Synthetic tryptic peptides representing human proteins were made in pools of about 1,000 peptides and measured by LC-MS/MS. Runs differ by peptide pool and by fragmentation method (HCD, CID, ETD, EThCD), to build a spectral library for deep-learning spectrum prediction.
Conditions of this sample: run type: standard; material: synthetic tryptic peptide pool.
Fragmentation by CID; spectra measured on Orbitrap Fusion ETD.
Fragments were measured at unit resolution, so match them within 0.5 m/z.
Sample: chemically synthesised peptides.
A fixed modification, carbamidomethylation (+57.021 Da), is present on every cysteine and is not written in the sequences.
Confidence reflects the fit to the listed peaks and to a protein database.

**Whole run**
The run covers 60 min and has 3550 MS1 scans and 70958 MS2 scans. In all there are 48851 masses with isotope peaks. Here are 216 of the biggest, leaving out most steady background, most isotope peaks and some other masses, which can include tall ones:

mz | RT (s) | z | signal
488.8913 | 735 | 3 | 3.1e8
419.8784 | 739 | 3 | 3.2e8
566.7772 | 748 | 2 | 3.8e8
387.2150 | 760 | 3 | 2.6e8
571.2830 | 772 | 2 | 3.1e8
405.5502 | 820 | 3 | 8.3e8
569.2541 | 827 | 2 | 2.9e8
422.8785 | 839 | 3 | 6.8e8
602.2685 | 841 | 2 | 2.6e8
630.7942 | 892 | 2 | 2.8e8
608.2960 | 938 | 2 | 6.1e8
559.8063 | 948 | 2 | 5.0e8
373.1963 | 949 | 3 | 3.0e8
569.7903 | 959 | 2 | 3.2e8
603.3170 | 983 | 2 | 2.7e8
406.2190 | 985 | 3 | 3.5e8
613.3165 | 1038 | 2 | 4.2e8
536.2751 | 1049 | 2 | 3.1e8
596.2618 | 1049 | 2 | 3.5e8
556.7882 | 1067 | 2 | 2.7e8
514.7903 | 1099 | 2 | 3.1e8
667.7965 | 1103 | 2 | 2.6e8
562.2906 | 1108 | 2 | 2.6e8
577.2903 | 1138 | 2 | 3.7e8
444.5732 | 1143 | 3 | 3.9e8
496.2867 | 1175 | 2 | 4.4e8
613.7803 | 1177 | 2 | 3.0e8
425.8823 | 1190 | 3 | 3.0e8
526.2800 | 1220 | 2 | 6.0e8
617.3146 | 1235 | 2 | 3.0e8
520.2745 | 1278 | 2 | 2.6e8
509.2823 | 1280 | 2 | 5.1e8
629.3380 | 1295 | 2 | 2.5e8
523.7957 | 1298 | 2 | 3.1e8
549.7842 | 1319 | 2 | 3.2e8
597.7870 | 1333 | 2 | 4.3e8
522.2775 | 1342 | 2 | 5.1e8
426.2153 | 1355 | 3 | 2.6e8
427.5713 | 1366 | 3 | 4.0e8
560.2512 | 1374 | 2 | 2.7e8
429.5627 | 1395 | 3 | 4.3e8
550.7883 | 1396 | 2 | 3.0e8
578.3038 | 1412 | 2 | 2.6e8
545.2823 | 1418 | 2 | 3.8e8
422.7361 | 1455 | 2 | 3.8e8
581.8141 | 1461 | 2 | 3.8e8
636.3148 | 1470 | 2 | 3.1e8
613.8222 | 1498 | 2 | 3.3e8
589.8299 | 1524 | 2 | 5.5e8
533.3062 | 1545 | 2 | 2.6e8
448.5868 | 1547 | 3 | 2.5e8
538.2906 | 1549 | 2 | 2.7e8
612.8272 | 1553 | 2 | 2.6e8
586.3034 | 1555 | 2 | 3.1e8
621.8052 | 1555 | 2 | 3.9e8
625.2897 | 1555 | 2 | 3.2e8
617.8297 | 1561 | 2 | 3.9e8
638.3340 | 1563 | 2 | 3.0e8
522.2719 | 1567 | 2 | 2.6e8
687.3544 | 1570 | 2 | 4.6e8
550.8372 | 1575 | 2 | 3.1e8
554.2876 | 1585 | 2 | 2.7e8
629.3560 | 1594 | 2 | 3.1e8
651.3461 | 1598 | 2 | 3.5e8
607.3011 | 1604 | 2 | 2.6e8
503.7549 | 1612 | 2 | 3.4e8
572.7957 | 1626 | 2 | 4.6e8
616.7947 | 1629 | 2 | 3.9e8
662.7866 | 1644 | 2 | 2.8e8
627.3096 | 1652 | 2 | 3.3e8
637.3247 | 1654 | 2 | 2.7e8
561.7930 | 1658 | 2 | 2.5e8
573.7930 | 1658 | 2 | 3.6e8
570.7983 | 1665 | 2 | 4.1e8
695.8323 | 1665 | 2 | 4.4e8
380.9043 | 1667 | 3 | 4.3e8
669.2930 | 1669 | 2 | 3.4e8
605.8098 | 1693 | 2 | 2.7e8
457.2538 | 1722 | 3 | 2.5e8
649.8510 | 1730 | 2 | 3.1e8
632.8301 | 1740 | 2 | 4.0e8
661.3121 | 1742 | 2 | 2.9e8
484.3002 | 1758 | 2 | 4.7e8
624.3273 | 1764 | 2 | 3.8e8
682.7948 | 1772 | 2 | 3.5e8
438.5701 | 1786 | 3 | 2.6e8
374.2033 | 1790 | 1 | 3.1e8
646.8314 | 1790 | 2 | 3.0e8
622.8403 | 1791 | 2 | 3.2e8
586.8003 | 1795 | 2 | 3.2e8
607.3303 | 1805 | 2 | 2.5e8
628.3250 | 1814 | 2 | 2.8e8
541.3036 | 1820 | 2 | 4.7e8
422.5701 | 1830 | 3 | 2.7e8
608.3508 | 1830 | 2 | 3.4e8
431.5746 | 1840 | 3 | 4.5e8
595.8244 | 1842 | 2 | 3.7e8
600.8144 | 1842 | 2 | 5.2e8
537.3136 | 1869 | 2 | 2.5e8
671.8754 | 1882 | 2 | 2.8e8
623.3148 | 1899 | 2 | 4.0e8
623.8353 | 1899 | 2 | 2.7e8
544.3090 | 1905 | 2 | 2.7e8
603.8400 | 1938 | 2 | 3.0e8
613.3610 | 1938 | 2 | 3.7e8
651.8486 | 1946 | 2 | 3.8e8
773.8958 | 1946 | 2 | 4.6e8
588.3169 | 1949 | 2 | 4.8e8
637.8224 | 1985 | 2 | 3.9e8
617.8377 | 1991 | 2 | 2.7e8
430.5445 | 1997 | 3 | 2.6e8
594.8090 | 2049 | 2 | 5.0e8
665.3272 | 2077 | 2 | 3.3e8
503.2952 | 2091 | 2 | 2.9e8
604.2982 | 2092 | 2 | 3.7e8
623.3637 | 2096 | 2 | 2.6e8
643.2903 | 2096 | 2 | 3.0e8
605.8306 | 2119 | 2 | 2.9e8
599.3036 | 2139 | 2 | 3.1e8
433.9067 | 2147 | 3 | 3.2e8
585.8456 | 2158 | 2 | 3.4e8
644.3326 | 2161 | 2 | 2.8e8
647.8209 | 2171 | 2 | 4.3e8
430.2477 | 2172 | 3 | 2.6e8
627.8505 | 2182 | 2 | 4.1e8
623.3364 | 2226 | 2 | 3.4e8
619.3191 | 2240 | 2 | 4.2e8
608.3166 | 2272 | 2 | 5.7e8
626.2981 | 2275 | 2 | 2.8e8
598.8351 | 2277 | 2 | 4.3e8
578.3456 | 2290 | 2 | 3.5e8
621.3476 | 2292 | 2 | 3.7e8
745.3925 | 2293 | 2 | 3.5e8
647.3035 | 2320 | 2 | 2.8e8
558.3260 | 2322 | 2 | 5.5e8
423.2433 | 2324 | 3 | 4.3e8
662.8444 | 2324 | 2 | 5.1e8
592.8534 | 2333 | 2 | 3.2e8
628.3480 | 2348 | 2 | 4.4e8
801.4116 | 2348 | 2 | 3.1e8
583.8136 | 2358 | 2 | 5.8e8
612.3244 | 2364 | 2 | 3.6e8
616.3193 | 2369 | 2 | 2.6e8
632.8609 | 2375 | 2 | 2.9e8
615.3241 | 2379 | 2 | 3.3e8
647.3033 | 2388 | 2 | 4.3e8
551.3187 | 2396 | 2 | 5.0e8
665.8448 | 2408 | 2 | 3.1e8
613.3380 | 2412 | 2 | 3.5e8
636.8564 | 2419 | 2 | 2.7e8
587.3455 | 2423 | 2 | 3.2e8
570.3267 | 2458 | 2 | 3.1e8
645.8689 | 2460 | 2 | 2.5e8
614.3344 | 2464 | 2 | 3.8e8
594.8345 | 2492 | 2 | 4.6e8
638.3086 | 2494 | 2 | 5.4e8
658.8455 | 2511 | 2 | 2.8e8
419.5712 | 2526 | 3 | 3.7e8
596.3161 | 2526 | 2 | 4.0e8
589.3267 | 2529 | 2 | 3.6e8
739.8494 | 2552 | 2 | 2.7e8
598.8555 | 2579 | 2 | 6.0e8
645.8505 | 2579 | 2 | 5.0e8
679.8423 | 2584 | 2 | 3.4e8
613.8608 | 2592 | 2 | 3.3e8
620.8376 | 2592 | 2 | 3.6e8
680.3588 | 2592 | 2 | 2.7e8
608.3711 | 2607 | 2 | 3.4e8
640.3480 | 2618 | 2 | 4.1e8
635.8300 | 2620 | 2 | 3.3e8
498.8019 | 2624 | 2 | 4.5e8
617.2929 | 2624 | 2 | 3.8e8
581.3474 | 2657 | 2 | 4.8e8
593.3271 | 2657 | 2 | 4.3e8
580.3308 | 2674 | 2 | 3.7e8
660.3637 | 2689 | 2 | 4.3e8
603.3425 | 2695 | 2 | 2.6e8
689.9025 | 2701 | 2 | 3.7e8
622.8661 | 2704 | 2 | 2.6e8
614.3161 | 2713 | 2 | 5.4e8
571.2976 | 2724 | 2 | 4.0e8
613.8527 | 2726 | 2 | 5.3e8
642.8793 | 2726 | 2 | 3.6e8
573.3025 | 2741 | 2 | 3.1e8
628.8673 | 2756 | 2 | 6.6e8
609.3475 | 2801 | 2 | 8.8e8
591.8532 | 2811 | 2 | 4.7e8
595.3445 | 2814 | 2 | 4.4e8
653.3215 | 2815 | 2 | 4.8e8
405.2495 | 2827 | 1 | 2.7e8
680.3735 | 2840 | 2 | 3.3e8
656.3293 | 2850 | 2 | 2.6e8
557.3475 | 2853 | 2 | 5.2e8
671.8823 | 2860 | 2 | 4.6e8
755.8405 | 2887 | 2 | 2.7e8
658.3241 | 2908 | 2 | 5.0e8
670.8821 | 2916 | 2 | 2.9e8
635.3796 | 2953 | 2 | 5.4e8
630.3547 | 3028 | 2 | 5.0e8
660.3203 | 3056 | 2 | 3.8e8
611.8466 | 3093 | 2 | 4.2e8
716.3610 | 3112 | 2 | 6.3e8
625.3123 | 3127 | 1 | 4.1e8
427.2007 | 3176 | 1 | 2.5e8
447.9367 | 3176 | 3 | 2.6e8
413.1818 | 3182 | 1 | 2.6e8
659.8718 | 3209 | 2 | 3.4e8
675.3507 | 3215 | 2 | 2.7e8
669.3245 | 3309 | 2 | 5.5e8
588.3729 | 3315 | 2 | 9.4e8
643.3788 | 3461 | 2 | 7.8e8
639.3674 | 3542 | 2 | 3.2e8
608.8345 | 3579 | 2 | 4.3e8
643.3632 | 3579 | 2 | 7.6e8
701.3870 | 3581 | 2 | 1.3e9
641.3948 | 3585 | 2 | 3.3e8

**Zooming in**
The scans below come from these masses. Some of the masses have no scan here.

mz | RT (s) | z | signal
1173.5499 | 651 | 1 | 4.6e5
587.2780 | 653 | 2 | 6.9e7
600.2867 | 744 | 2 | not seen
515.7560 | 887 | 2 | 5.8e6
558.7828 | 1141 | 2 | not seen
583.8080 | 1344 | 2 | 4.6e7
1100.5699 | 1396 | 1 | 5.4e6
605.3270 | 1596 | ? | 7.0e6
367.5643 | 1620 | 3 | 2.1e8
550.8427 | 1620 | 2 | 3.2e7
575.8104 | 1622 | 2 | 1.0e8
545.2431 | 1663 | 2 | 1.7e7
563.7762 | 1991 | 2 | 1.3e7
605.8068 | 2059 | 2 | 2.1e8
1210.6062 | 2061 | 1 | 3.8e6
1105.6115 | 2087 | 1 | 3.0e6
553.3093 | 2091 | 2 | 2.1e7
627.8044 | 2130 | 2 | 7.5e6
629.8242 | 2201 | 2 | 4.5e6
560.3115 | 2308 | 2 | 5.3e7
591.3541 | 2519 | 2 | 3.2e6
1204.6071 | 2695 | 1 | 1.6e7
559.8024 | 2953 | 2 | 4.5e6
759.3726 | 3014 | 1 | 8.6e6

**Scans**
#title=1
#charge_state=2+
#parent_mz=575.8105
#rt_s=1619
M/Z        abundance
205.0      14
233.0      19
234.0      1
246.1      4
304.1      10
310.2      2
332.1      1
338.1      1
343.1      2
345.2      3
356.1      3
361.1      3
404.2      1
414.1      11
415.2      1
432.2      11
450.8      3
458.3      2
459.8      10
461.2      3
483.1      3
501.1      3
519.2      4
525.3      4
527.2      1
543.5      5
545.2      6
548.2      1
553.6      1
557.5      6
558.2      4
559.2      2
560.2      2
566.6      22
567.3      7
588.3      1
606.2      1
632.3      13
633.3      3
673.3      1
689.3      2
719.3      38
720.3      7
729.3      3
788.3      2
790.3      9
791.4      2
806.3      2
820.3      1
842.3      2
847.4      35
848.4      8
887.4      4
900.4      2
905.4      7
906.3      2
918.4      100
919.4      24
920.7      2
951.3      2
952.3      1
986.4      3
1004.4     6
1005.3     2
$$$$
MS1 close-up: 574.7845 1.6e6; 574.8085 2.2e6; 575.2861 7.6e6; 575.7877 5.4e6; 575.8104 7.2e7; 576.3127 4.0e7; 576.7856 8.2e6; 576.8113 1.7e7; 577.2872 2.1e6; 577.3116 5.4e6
Ranking:
1) TMAGASSSLVVK: near certain
Annotated peaks:
205.0	a2
233.0	b2
246.1	y2
304.1	b3
345.2	y3
361.1	b4
414.1	b5-H2O
415.2	b5-H2O+i
432.2	b5
458.3	y4
459.8	y10²⁺
501.1	b6-H2O
519.2	b6
525.3	y11²⁺
545.2	y5
566.6	precursor-H2O²⁺
632.3	y6
633.3	y6+i
719.3	y7
720.3	y7+i
790.3	y8
791.4	y8+i
847.4	y9
848.4	y9+i
887.4	b10-H2O
900.4	y10-H2O
905.4	b10
906.3	b10+i
918.4	y10
919.4	y10+i
986.4	b11-H2O
1004.4	b11
1005.3	b11+i

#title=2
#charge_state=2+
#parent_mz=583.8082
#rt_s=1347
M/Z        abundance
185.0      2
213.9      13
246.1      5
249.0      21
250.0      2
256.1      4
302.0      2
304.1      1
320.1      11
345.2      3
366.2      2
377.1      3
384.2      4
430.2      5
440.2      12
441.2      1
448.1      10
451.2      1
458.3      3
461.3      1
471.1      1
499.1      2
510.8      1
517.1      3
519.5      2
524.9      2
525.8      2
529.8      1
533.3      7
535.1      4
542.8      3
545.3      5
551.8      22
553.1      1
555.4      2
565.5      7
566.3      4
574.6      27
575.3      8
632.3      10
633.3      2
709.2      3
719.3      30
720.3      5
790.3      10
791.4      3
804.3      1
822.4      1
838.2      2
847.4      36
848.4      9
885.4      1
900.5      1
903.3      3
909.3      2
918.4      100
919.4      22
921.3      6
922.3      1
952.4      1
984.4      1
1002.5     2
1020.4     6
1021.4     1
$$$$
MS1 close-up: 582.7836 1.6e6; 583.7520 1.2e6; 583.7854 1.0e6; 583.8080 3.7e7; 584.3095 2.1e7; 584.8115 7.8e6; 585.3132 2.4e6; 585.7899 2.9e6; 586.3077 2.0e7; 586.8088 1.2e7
Compared with scan 1, the neutral mass is about 16.00 Da heavier. Shared peaks include that scan's y3, y4, y5, y6, y7, y8, y9 and y10. Moved by the same mass: scan 1's b2 to 249.0, b3 to 320.1, b4 to 377.1, b5 to 448.1, b6 to 535.1.
Ranking:
1) TM[Oxidation]AGASSSLVVK: near certain
Annotated peaks:
246.1	y2
249.0	b2
302.0	b3-H2O
320.1	b3
345.2	y3
377.1	b4
430.2	b5-H2O
440.2	y4-H2O
448.1	b5
458.3	y4
517.1	b6-H2O
533.3	y11²⁺
535.1	b6
545.3	y5
574.6	precursor-H2O²⁺
632.3	y6
633.3	y6+i
709.2	b8
719.3	y7
720.3	y7+i
790.3	y8
791.4	y8+i
847.4	y9
848.4	y9+i
903.3	b10-H2O
918.4	y10
919.4	y10+i
921.3	b10
922.3	b10+i
1002.5	b11-H2O
1020.4	b11
1021.4	b11+i

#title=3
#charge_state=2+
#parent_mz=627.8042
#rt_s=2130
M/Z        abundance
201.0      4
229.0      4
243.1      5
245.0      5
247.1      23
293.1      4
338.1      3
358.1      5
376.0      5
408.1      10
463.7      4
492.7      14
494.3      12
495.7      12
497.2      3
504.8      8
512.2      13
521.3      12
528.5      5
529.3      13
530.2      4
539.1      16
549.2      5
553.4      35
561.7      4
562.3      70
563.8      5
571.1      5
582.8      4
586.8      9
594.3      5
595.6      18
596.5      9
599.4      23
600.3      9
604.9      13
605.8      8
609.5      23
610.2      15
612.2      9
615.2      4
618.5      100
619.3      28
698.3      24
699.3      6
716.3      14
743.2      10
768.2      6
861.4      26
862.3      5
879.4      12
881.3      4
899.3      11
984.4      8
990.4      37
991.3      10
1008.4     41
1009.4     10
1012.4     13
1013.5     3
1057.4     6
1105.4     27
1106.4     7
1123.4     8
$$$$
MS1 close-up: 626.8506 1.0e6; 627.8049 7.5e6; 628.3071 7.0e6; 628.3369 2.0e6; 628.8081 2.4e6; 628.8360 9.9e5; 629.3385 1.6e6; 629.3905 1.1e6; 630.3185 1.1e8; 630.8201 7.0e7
Ranking:
1) ELLRGM[Oxidation]YEDL: near certain
Annotated peaks:
229.0	y2-H2O
243.1	b2
247.1	y2
338.1	b3-H2O
358.1	y3-H2O
376.0	y3
494.3	b4-H2O
512.2	b4
539.1	y4
553.4	b9-H2O²⁺
562.3	b9²⁺
618.5	precursor-H2O²⁺
698.3	b6-H2O
716.3	b6
743.2	y6
861.4	b7-H2O
879.4	b7
881.3	y7-H2O
899.3	y7
990.4	b8-H2O
991.3	b8-H2O+i
1008.4	b8
1009.4	b8+i
1012.4	y8
1013.5	y8+i
1105.4	b9-H2O
1123.4	b9

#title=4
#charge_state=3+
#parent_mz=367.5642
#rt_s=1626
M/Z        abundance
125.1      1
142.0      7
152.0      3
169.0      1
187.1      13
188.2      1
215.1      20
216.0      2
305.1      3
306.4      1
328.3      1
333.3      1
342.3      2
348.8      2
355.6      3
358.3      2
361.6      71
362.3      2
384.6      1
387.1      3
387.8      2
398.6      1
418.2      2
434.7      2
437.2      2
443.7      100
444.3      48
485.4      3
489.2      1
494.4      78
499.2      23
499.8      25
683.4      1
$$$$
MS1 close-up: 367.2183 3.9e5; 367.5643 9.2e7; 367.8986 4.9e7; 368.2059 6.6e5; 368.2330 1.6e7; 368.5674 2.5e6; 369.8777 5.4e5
Ranking:
1) LTIRAGALTGK: near certain
Annotated peaks:
187.1	a2 or y2-NH3
215.1	b2
305.1	y3
361.6	precursor-H2O³⁺
387.1	y8²⁺
418.2	y4
443.7	y9²⁺
485.4	y10-H2O²⁺
494.4	y10²⁺

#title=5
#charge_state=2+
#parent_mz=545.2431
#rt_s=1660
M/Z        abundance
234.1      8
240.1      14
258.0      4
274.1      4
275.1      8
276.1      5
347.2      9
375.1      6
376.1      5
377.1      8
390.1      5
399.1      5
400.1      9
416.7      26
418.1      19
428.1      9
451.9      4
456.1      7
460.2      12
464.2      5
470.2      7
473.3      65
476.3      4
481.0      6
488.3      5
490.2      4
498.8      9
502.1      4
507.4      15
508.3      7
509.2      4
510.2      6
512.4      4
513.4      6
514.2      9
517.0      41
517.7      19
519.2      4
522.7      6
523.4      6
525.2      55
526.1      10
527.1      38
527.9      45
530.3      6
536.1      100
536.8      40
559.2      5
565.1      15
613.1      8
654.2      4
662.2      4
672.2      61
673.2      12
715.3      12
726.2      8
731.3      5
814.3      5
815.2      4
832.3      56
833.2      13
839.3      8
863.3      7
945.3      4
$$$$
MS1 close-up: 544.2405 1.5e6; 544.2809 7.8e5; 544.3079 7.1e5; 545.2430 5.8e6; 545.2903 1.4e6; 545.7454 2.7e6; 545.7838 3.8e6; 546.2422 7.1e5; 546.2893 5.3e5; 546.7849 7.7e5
Ranking:
1) GSLCFPHGGTG: near certain
Annotated peaks:
234.1	y3
240.1	b3-H2O
258.0	b3
390.1	a4
400.1	b4-H2O
416.7	y8²⁺
418.1	b4
428.1	y5
473.3	y9²⁺
517.0	y10²⁺
525.2	y6
526.1	y6+i
536.1	precursor-H2O²⁺
565.1	b5
654.2	y7-H2O
662.2	b6
672.2	y7
673.2	y7+i
814.3	y8-H2O
832.3	y8
833.2	y8+i
945.3	y9

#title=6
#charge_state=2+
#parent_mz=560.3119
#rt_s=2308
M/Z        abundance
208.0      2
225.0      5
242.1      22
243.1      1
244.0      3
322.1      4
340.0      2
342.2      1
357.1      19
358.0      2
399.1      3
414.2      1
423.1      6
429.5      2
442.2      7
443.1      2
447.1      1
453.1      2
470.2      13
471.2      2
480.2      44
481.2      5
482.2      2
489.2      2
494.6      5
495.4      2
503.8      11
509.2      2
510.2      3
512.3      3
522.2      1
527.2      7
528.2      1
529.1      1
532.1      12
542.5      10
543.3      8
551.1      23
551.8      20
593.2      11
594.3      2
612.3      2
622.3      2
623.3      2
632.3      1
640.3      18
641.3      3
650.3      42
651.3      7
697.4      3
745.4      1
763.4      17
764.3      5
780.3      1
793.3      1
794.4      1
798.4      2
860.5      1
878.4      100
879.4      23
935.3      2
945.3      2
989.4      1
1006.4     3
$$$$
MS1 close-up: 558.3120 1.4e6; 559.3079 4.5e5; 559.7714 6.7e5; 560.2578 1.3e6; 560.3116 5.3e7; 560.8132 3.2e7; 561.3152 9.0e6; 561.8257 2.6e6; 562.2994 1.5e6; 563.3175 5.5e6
Ranking:
1) IQDLGIGTFR: near certain
Annotated peaks:
225.0	b2-NH3
242.1	b2
322.1	y2
357.1	b3
358.0	b3+i
423.1	y3
442.2	a4
470.2	b4
471.2	b4+i
480.2	y4
481.2	y4+i
503.8	y9²⁺
509.2	b5-H2O
510.2	b5-NH3
527.2	b5
528.2	b5+i
551.1	precursor-H2O²⁺
593.2	y5
594.3	y5+i
612.3	a6
640.3	b6
641.3	b6+i
650.3	y6
651.3	y6+i
697.4	b7
763.4	y7
764.3	y7+i
798.4	b8
878.4	y8
879.4	y8+i
1006.4	y9

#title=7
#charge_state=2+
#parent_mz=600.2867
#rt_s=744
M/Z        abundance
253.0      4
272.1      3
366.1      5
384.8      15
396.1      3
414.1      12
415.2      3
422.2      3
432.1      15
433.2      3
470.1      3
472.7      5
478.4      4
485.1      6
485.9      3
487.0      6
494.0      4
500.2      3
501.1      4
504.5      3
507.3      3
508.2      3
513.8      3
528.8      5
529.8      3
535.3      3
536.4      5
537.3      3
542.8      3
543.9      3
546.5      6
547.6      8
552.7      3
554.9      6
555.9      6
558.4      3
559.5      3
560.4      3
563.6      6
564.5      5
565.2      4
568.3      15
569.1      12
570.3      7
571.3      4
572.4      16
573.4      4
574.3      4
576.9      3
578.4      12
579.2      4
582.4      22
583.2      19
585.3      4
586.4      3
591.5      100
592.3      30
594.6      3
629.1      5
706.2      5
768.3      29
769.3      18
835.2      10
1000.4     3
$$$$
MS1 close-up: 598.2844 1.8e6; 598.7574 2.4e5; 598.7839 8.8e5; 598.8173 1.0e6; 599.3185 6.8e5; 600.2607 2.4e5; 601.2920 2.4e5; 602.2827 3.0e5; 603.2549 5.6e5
Ranking:
1) [Delta:H(2)C(2)]-SSSGSPPSPQSR: very likely
Annotated peaks:
384.8	y7²⁺
414.1	b5-H2O
415.2	b5-H2O+i
432.1	b5
433.2	b5+i
574.3	y5
591.5	precursor-H2O²⁺
768.3	y7
769.3	y7+i

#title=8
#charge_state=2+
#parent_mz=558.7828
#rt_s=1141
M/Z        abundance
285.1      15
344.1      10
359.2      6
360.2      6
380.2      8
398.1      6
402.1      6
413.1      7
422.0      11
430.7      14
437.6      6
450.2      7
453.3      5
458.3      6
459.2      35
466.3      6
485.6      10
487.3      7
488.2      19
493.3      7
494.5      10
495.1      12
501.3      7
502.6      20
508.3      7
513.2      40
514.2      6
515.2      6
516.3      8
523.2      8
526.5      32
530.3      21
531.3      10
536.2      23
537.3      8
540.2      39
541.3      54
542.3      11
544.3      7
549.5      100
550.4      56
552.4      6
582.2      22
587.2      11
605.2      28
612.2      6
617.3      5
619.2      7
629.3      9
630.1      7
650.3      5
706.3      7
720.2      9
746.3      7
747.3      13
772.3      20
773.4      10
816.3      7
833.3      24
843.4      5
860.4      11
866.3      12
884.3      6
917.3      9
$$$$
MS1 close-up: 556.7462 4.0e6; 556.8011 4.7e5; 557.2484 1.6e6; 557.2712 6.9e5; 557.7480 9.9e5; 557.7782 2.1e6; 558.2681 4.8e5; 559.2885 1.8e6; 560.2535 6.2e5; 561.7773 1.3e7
Ranking:
1) AGGALCANGAVR: near certain
Annotated peaks:
402.1	y4
430.7	y8²⁺
466.3	y9²⁺
516.3	y5
523.2	y11²⁺
530.3	b6
549.5	precursor-H2O²⁺
587.2	y6
747.3	y7
772.3	b9
773.4	b9+i
860.4	y8

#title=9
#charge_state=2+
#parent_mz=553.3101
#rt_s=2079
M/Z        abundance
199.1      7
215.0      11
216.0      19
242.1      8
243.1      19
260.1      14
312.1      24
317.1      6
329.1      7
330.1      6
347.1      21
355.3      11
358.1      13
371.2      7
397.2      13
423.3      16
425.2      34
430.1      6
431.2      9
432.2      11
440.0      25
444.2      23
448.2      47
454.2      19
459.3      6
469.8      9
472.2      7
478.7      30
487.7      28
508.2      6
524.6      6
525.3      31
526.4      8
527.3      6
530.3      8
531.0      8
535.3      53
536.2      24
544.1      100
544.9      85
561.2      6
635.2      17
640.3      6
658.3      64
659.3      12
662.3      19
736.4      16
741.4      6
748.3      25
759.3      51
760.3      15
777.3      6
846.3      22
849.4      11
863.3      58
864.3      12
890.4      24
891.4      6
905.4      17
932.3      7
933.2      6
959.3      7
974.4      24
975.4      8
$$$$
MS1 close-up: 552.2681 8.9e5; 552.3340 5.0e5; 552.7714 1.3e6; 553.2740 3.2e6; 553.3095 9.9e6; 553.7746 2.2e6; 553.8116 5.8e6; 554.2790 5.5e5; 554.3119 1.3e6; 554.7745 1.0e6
Ranking:
1) SKIDTLTSQL: near certain
Annotated peaks:
199.1	b2-NH3
216.0	b2
242.1	y2-H2O
243.1	y2-NH3
260.1	y2
312.1	b3-NH3
347.1	y3
430.1	y4-H2O
431.2	y4-NH3
444.2	b4
448.2	y4
487.7	b9²⁺
544.1	precursor-H2O²⁺
561.2	y5
640.3	b6-H2O
658.3	b6
659.3	b6+i
662.3	y6
741.4	b7-H2O
759.3	b7
777.3	y7
846.3	b8
890.4	y8
891.4	y8+i
974.4	b9
975.4	b9+i

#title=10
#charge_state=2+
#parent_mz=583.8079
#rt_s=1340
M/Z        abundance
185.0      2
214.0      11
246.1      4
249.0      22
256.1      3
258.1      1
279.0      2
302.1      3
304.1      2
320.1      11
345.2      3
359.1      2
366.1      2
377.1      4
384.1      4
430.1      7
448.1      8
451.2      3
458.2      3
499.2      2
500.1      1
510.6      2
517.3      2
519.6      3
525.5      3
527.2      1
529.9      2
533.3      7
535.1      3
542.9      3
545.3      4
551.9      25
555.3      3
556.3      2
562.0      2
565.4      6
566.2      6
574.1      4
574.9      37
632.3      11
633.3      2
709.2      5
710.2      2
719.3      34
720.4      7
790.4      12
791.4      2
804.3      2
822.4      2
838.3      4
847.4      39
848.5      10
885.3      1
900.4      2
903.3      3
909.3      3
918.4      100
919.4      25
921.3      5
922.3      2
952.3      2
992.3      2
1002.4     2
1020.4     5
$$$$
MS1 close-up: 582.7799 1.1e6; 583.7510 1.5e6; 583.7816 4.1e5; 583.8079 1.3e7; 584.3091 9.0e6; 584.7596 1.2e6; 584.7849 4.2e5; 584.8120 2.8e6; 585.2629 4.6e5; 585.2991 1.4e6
Same precursor as scan 2 and at about the same time. Recurring here: that scan's y4, y5, y6, y7, y8, y9, y10 and y11²⁺.
Ranking:
1) TM[Oxidation]AGASSSLVVK: near certain
Annotated peaks:
246.1	y2
249.0	b2
302.1	b3-H2O
320.1	b3
345.2	y3
359.1	b4-H2O
377.1	b4
430.1	b5-H2O
448.1	b5
458.2	y4
517.3	b6-H2O
533.3	y11²⁺
535.1	b6
545.3	y5
574.9	precursor-H2O²⁺
632.3	y6
633.3	y6+i
709.2	b8
710.2	b8+i
719.3	y7
720.4	y7+i
790.4	y8
791.4	y8+i
804.3	b9-H2O
847.4	y9
848.5	y9+i
903.3	b10-H2O
918.4	y10
919.4	y10+i
921.3	b10
922.3	b10+i
1002.4	b11-H2O
1020.4	b11

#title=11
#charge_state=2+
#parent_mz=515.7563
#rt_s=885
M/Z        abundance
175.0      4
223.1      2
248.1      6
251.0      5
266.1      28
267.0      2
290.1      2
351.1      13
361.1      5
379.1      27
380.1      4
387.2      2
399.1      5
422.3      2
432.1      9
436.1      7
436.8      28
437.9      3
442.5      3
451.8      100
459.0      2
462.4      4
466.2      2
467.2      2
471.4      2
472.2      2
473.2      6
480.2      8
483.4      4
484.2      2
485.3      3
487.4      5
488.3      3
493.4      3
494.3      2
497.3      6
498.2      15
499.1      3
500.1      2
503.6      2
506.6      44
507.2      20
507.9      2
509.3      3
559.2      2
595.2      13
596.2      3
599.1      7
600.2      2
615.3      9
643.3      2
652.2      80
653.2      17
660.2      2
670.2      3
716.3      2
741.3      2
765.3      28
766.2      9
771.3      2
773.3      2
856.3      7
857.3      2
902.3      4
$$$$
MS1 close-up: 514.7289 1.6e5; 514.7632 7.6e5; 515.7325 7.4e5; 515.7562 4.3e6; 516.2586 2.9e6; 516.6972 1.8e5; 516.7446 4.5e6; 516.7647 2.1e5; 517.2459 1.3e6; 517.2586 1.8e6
Ranking:
1) AGHLGYAADR: near certain
Annotated peaks:
175.0	y1
248.1	b3-H2O
266.1	b3
290.1	y2
351.1	a4
379.1	b4
380.1	b4+i
432.1	y4
436.1	b5
451.8	y8²⁺
480.2	y9²⁺
506.6	precursor-H2O²⁺
595.2	y5
596.2	y5+i
599.1	b6
600.2	b6+i
652.2	y6
653.2	y6+i
670.2	b7
741.3	b8
765.3	y7
766.2	y7+i
856.3	b9
857.3	b9+i
902.3	y8

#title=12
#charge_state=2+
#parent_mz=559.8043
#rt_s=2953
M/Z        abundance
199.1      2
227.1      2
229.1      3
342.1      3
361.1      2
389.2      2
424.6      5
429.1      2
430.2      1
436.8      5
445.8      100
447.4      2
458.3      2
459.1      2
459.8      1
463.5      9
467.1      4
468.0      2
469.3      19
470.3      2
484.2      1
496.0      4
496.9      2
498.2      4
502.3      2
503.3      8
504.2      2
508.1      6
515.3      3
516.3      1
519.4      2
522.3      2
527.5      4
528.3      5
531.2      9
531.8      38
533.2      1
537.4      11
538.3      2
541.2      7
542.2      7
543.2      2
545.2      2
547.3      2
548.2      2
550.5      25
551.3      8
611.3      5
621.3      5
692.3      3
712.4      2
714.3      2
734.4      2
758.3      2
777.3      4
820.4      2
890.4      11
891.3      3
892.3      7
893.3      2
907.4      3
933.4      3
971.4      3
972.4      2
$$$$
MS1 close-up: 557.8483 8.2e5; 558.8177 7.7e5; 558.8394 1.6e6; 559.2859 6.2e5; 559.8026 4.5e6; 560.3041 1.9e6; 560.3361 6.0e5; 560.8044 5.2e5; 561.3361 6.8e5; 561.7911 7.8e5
Ranking:
1) LDPTAIFWR: near certain
Annotated peaks:
229.1	b2
361.1	y2
445.8	y7²⁺
498.2	b5
503.3	y8²⁺
508.1	y3
550.5	precursor-H2O²⁺
611.3	b6
621.3	y4
692.3	y5
758.3	b7
890.4	y7
891.3	y7+i

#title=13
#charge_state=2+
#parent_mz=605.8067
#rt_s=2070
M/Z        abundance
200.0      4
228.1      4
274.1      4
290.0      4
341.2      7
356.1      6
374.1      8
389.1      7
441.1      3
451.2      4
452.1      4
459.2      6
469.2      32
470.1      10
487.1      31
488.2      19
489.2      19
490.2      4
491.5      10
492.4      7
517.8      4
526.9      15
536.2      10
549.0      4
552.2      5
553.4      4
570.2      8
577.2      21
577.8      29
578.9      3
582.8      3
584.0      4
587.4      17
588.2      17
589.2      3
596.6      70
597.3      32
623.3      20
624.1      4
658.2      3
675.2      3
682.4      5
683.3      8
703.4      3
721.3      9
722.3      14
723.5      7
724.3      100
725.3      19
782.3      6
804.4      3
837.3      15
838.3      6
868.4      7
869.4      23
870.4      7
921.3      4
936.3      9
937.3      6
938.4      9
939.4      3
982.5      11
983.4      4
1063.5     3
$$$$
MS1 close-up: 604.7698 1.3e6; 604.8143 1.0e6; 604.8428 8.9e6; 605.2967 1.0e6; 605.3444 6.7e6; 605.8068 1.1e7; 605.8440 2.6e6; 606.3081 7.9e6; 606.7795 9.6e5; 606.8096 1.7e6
Ranking:
1) SANTITSFVDR: near certain
Annotated peaks:
290.0	y2
356.1	b4-H2O
374.1	b4
389.1	y3
459.2	a5
469.2	b5-H2O
470.1	b5-H2O+i
487.1	b5
526.9	y9²⁺
536.2	y4
570.2	b6-H2O
588.2	b6
589.2	b6+i
596.6	precursor-H2O²⁺
623.3	y5
624.1	y5+i
658.2	b7-NH3
675.2	b7
724.3	y6
725.3	y6+i
804.4	b8-H2O
837.3	y7
838.3	y7+i
938.4	y8
939.4	y8+i

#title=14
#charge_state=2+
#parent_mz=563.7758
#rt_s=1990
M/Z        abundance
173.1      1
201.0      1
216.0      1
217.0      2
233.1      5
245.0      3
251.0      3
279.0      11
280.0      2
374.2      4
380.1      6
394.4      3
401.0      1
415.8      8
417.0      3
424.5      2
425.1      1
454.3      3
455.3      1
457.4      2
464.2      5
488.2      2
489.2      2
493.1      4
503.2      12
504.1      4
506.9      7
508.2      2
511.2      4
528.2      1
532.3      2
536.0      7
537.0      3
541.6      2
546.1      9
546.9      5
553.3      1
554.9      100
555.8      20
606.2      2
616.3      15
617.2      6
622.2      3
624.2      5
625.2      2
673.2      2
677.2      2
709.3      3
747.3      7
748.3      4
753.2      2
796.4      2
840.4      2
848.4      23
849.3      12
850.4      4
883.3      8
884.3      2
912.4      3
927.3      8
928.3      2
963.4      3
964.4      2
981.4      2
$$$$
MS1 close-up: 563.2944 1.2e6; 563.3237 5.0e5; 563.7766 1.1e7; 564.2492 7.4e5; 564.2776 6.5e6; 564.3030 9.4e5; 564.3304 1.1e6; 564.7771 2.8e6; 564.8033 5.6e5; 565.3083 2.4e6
Ranking:
1) YDTMIENLK: near certain
Annotated peaks:
251.0	a2
279.0	b2
380.1	b3
493.1	b4-H2O
503.2	y4
504.1	y4+i
511.2	b4
554.9	precursor-H2O²⁺
606.2	b5-H2O
616.3	y5
617.2	y5+i
624.2	b5
625.2	b5+i
747.3	y6
748.3	y6+i
753.2	b6
848.4	y7
849.3	y7+i

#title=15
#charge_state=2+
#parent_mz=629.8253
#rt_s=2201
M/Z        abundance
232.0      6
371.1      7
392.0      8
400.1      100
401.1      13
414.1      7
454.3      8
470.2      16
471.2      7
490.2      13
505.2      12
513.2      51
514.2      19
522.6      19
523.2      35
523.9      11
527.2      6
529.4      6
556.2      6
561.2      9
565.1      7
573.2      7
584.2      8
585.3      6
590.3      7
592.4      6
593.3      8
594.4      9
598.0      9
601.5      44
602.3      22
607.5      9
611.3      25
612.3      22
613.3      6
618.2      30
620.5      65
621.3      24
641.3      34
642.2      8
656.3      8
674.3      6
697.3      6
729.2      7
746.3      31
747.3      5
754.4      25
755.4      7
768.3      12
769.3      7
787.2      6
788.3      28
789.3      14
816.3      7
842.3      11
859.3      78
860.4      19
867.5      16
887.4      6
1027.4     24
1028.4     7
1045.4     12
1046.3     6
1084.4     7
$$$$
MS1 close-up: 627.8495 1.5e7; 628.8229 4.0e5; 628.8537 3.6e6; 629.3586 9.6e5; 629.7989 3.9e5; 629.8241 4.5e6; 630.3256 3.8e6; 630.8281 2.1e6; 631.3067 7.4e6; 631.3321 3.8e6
Ranking:
1) ACCLLQLPQR: near certain
Annotated peaks:
232.0	b2
392.0	b3
400.1	y3
401.1	y3+i
505.2	b4
513.2	y4
590.3	a5
594.4	y9²⁺
618.2	b5
620.5	precursor-H2O²⁺
641.3	y5
642.2	y5+i
729.2	b6-NH3
746.3	b6
747.3	b6+i
754.4	y6
755.4	y6+i
842.3	b7-NH3
859.3	b7
860.4	b7+i
867.5	y7
1027.4	y8
1028.4	y8+i
1084.4	b9

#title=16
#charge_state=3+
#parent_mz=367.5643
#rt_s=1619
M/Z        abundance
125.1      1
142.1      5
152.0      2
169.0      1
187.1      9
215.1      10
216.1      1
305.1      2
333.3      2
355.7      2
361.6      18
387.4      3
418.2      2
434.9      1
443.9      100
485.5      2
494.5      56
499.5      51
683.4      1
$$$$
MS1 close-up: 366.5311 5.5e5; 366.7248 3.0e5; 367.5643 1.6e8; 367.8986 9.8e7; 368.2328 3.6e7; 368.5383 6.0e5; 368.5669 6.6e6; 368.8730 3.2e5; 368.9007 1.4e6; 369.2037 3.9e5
The same precursor as scan 4 and at about the same time. Recurring here: scan 4's b2, y3, y4, y8²⁺, y9²⁺ and y10²⁺.
Ranking:
1) LTIRAGALTGK: near certain
Annotated peaks:
187.1	a2 or y2-NH3
215.1	b2
305.1	y3
333.3	b7-H2O²⁺
361.6	precursor-H2O³⁺
387.4	y8²⁺
418.2	y4
443.9	y9²⁺
485.5	y10-H2O²⁺
494.5	y10²⁺
683.4	b7

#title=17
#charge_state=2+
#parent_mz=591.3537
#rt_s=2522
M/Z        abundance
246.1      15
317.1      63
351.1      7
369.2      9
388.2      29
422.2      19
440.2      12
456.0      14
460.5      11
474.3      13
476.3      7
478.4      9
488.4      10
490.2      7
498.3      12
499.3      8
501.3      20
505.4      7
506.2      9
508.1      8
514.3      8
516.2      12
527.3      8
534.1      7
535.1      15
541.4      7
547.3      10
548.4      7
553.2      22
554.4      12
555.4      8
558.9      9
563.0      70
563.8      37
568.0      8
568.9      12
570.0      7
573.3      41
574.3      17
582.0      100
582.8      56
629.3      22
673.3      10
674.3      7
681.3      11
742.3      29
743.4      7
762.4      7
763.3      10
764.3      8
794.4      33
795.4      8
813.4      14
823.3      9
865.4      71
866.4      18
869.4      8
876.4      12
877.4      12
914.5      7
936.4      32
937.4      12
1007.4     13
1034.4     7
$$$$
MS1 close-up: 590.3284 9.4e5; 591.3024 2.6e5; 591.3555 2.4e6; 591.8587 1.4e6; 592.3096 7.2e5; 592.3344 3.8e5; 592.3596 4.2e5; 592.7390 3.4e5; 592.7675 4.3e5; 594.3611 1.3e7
Ranking:
1) [Delta:H(2)C(2)]-AGLTALQLAAAR: very likely
Annotated peaks:
246.1	y2
317.1	y3
351.1	b4-H2O
369.2	b4
388.2	y4
422.2	b5-H2O
440.2	b5
501.3	y5
505.4	y10-H2O²⁺
514.3	y10²⁺
553.2	b6
582.0	precursor-H2O²⁺
629.3	y6
681.3	b7
742.3	y7
743.4	y7+i
794.4	b8
795.4	b8+i
813.4	y8
865.4	b9
866.4	b9+i
914.5	y9
936.4	b10
937.4	b10+i
1007.4	b11

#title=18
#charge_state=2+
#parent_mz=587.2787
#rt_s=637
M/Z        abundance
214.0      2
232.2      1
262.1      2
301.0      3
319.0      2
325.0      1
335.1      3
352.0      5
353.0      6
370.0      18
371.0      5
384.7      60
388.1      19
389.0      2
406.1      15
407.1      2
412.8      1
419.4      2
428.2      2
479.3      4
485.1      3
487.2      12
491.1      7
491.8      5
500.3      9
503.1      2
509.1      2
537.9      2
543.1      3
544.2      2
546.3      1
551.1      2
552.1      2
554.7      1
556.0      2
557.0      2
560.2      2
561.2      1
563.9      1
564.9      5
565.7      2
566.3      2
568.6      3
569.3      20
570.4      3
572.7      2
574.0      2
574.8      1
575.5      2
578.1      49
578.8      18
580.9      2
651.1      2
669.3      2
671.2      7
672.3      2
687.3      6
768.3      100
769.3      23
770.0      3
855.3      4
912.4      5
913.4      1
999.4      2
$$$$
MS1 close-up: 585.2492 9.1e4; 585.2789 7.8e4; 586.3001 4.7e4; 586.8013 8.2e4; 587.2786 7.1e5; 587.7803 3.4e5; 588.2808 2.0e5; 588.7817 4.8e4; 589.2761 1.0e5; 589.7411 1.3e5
Compared with scan 7, the neutral mass is about 26.02 Da lighter. Recurring here: scan 7's y7 and y7²⁺. Moved by the same mass: scan 7's b5 to 406.1.
Ranking:
1) SSSGSPPSPQSR: near certain
Annotated peaks:
301.0	b4-H2O
384.7	y7²⁺
388.1	b5-H2O
389.0	b5-H2O+i
406.1	b5
407.1	b5+i
485.1	b6-H2O
487.2	y4
500.3	y10²⁺
578.1	precursor-H2O²⁺
669.3	b8-H2O
671.2	y6
672.3	y6+i
687.3	b8
768.3	y7
769.3	y7+i
855.3	y8

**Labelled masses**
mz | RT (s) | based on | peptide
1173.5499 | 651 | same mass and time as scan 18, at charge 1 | SSSGSPPSPQSR
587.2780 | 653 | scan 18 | SSSGSPPSPQSR
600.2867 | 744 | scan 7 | [Delta:H(2)C(2)]-SSSGSPPSPQSR
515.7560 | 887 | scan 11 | AGHLGYAADR
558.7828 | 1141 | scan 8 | AGGALCANGAVR
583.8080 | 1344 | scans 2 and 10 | TM[Oxidation]AGASSSLVVK
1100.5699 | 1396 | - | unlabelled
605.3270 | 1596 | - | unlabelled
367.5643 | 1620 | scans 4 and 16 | LTIRAGALTGK
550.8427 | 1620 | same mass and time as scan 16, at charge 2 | LTIRAGALTGK
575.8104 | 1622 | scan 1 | TMAGASSSLVVK
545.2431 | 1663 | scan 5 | GSLCFPHGGTG
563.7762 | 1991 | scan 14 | YDTMIENLK
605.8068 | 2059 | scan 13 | SANTITSFVDR
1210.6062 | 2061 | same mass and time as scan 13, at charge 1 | SANTITSFVDR
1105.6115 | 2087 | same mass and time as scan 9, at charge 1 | SKIDTLTSQL
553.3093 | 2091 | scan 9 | SKIDTLTSQL
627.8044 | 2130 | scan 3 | ELLRGM[Oxidation]YEDL
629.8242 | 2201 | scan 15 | ACCLLQLPQR
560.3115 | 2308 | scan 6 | IQDLGIGTFR
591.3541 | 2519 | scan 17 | [Delta:H(2)C(2)]-AGLTALQLAAAR
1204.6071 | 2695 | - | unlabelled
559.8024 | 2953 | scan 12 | LDPTAIFWR
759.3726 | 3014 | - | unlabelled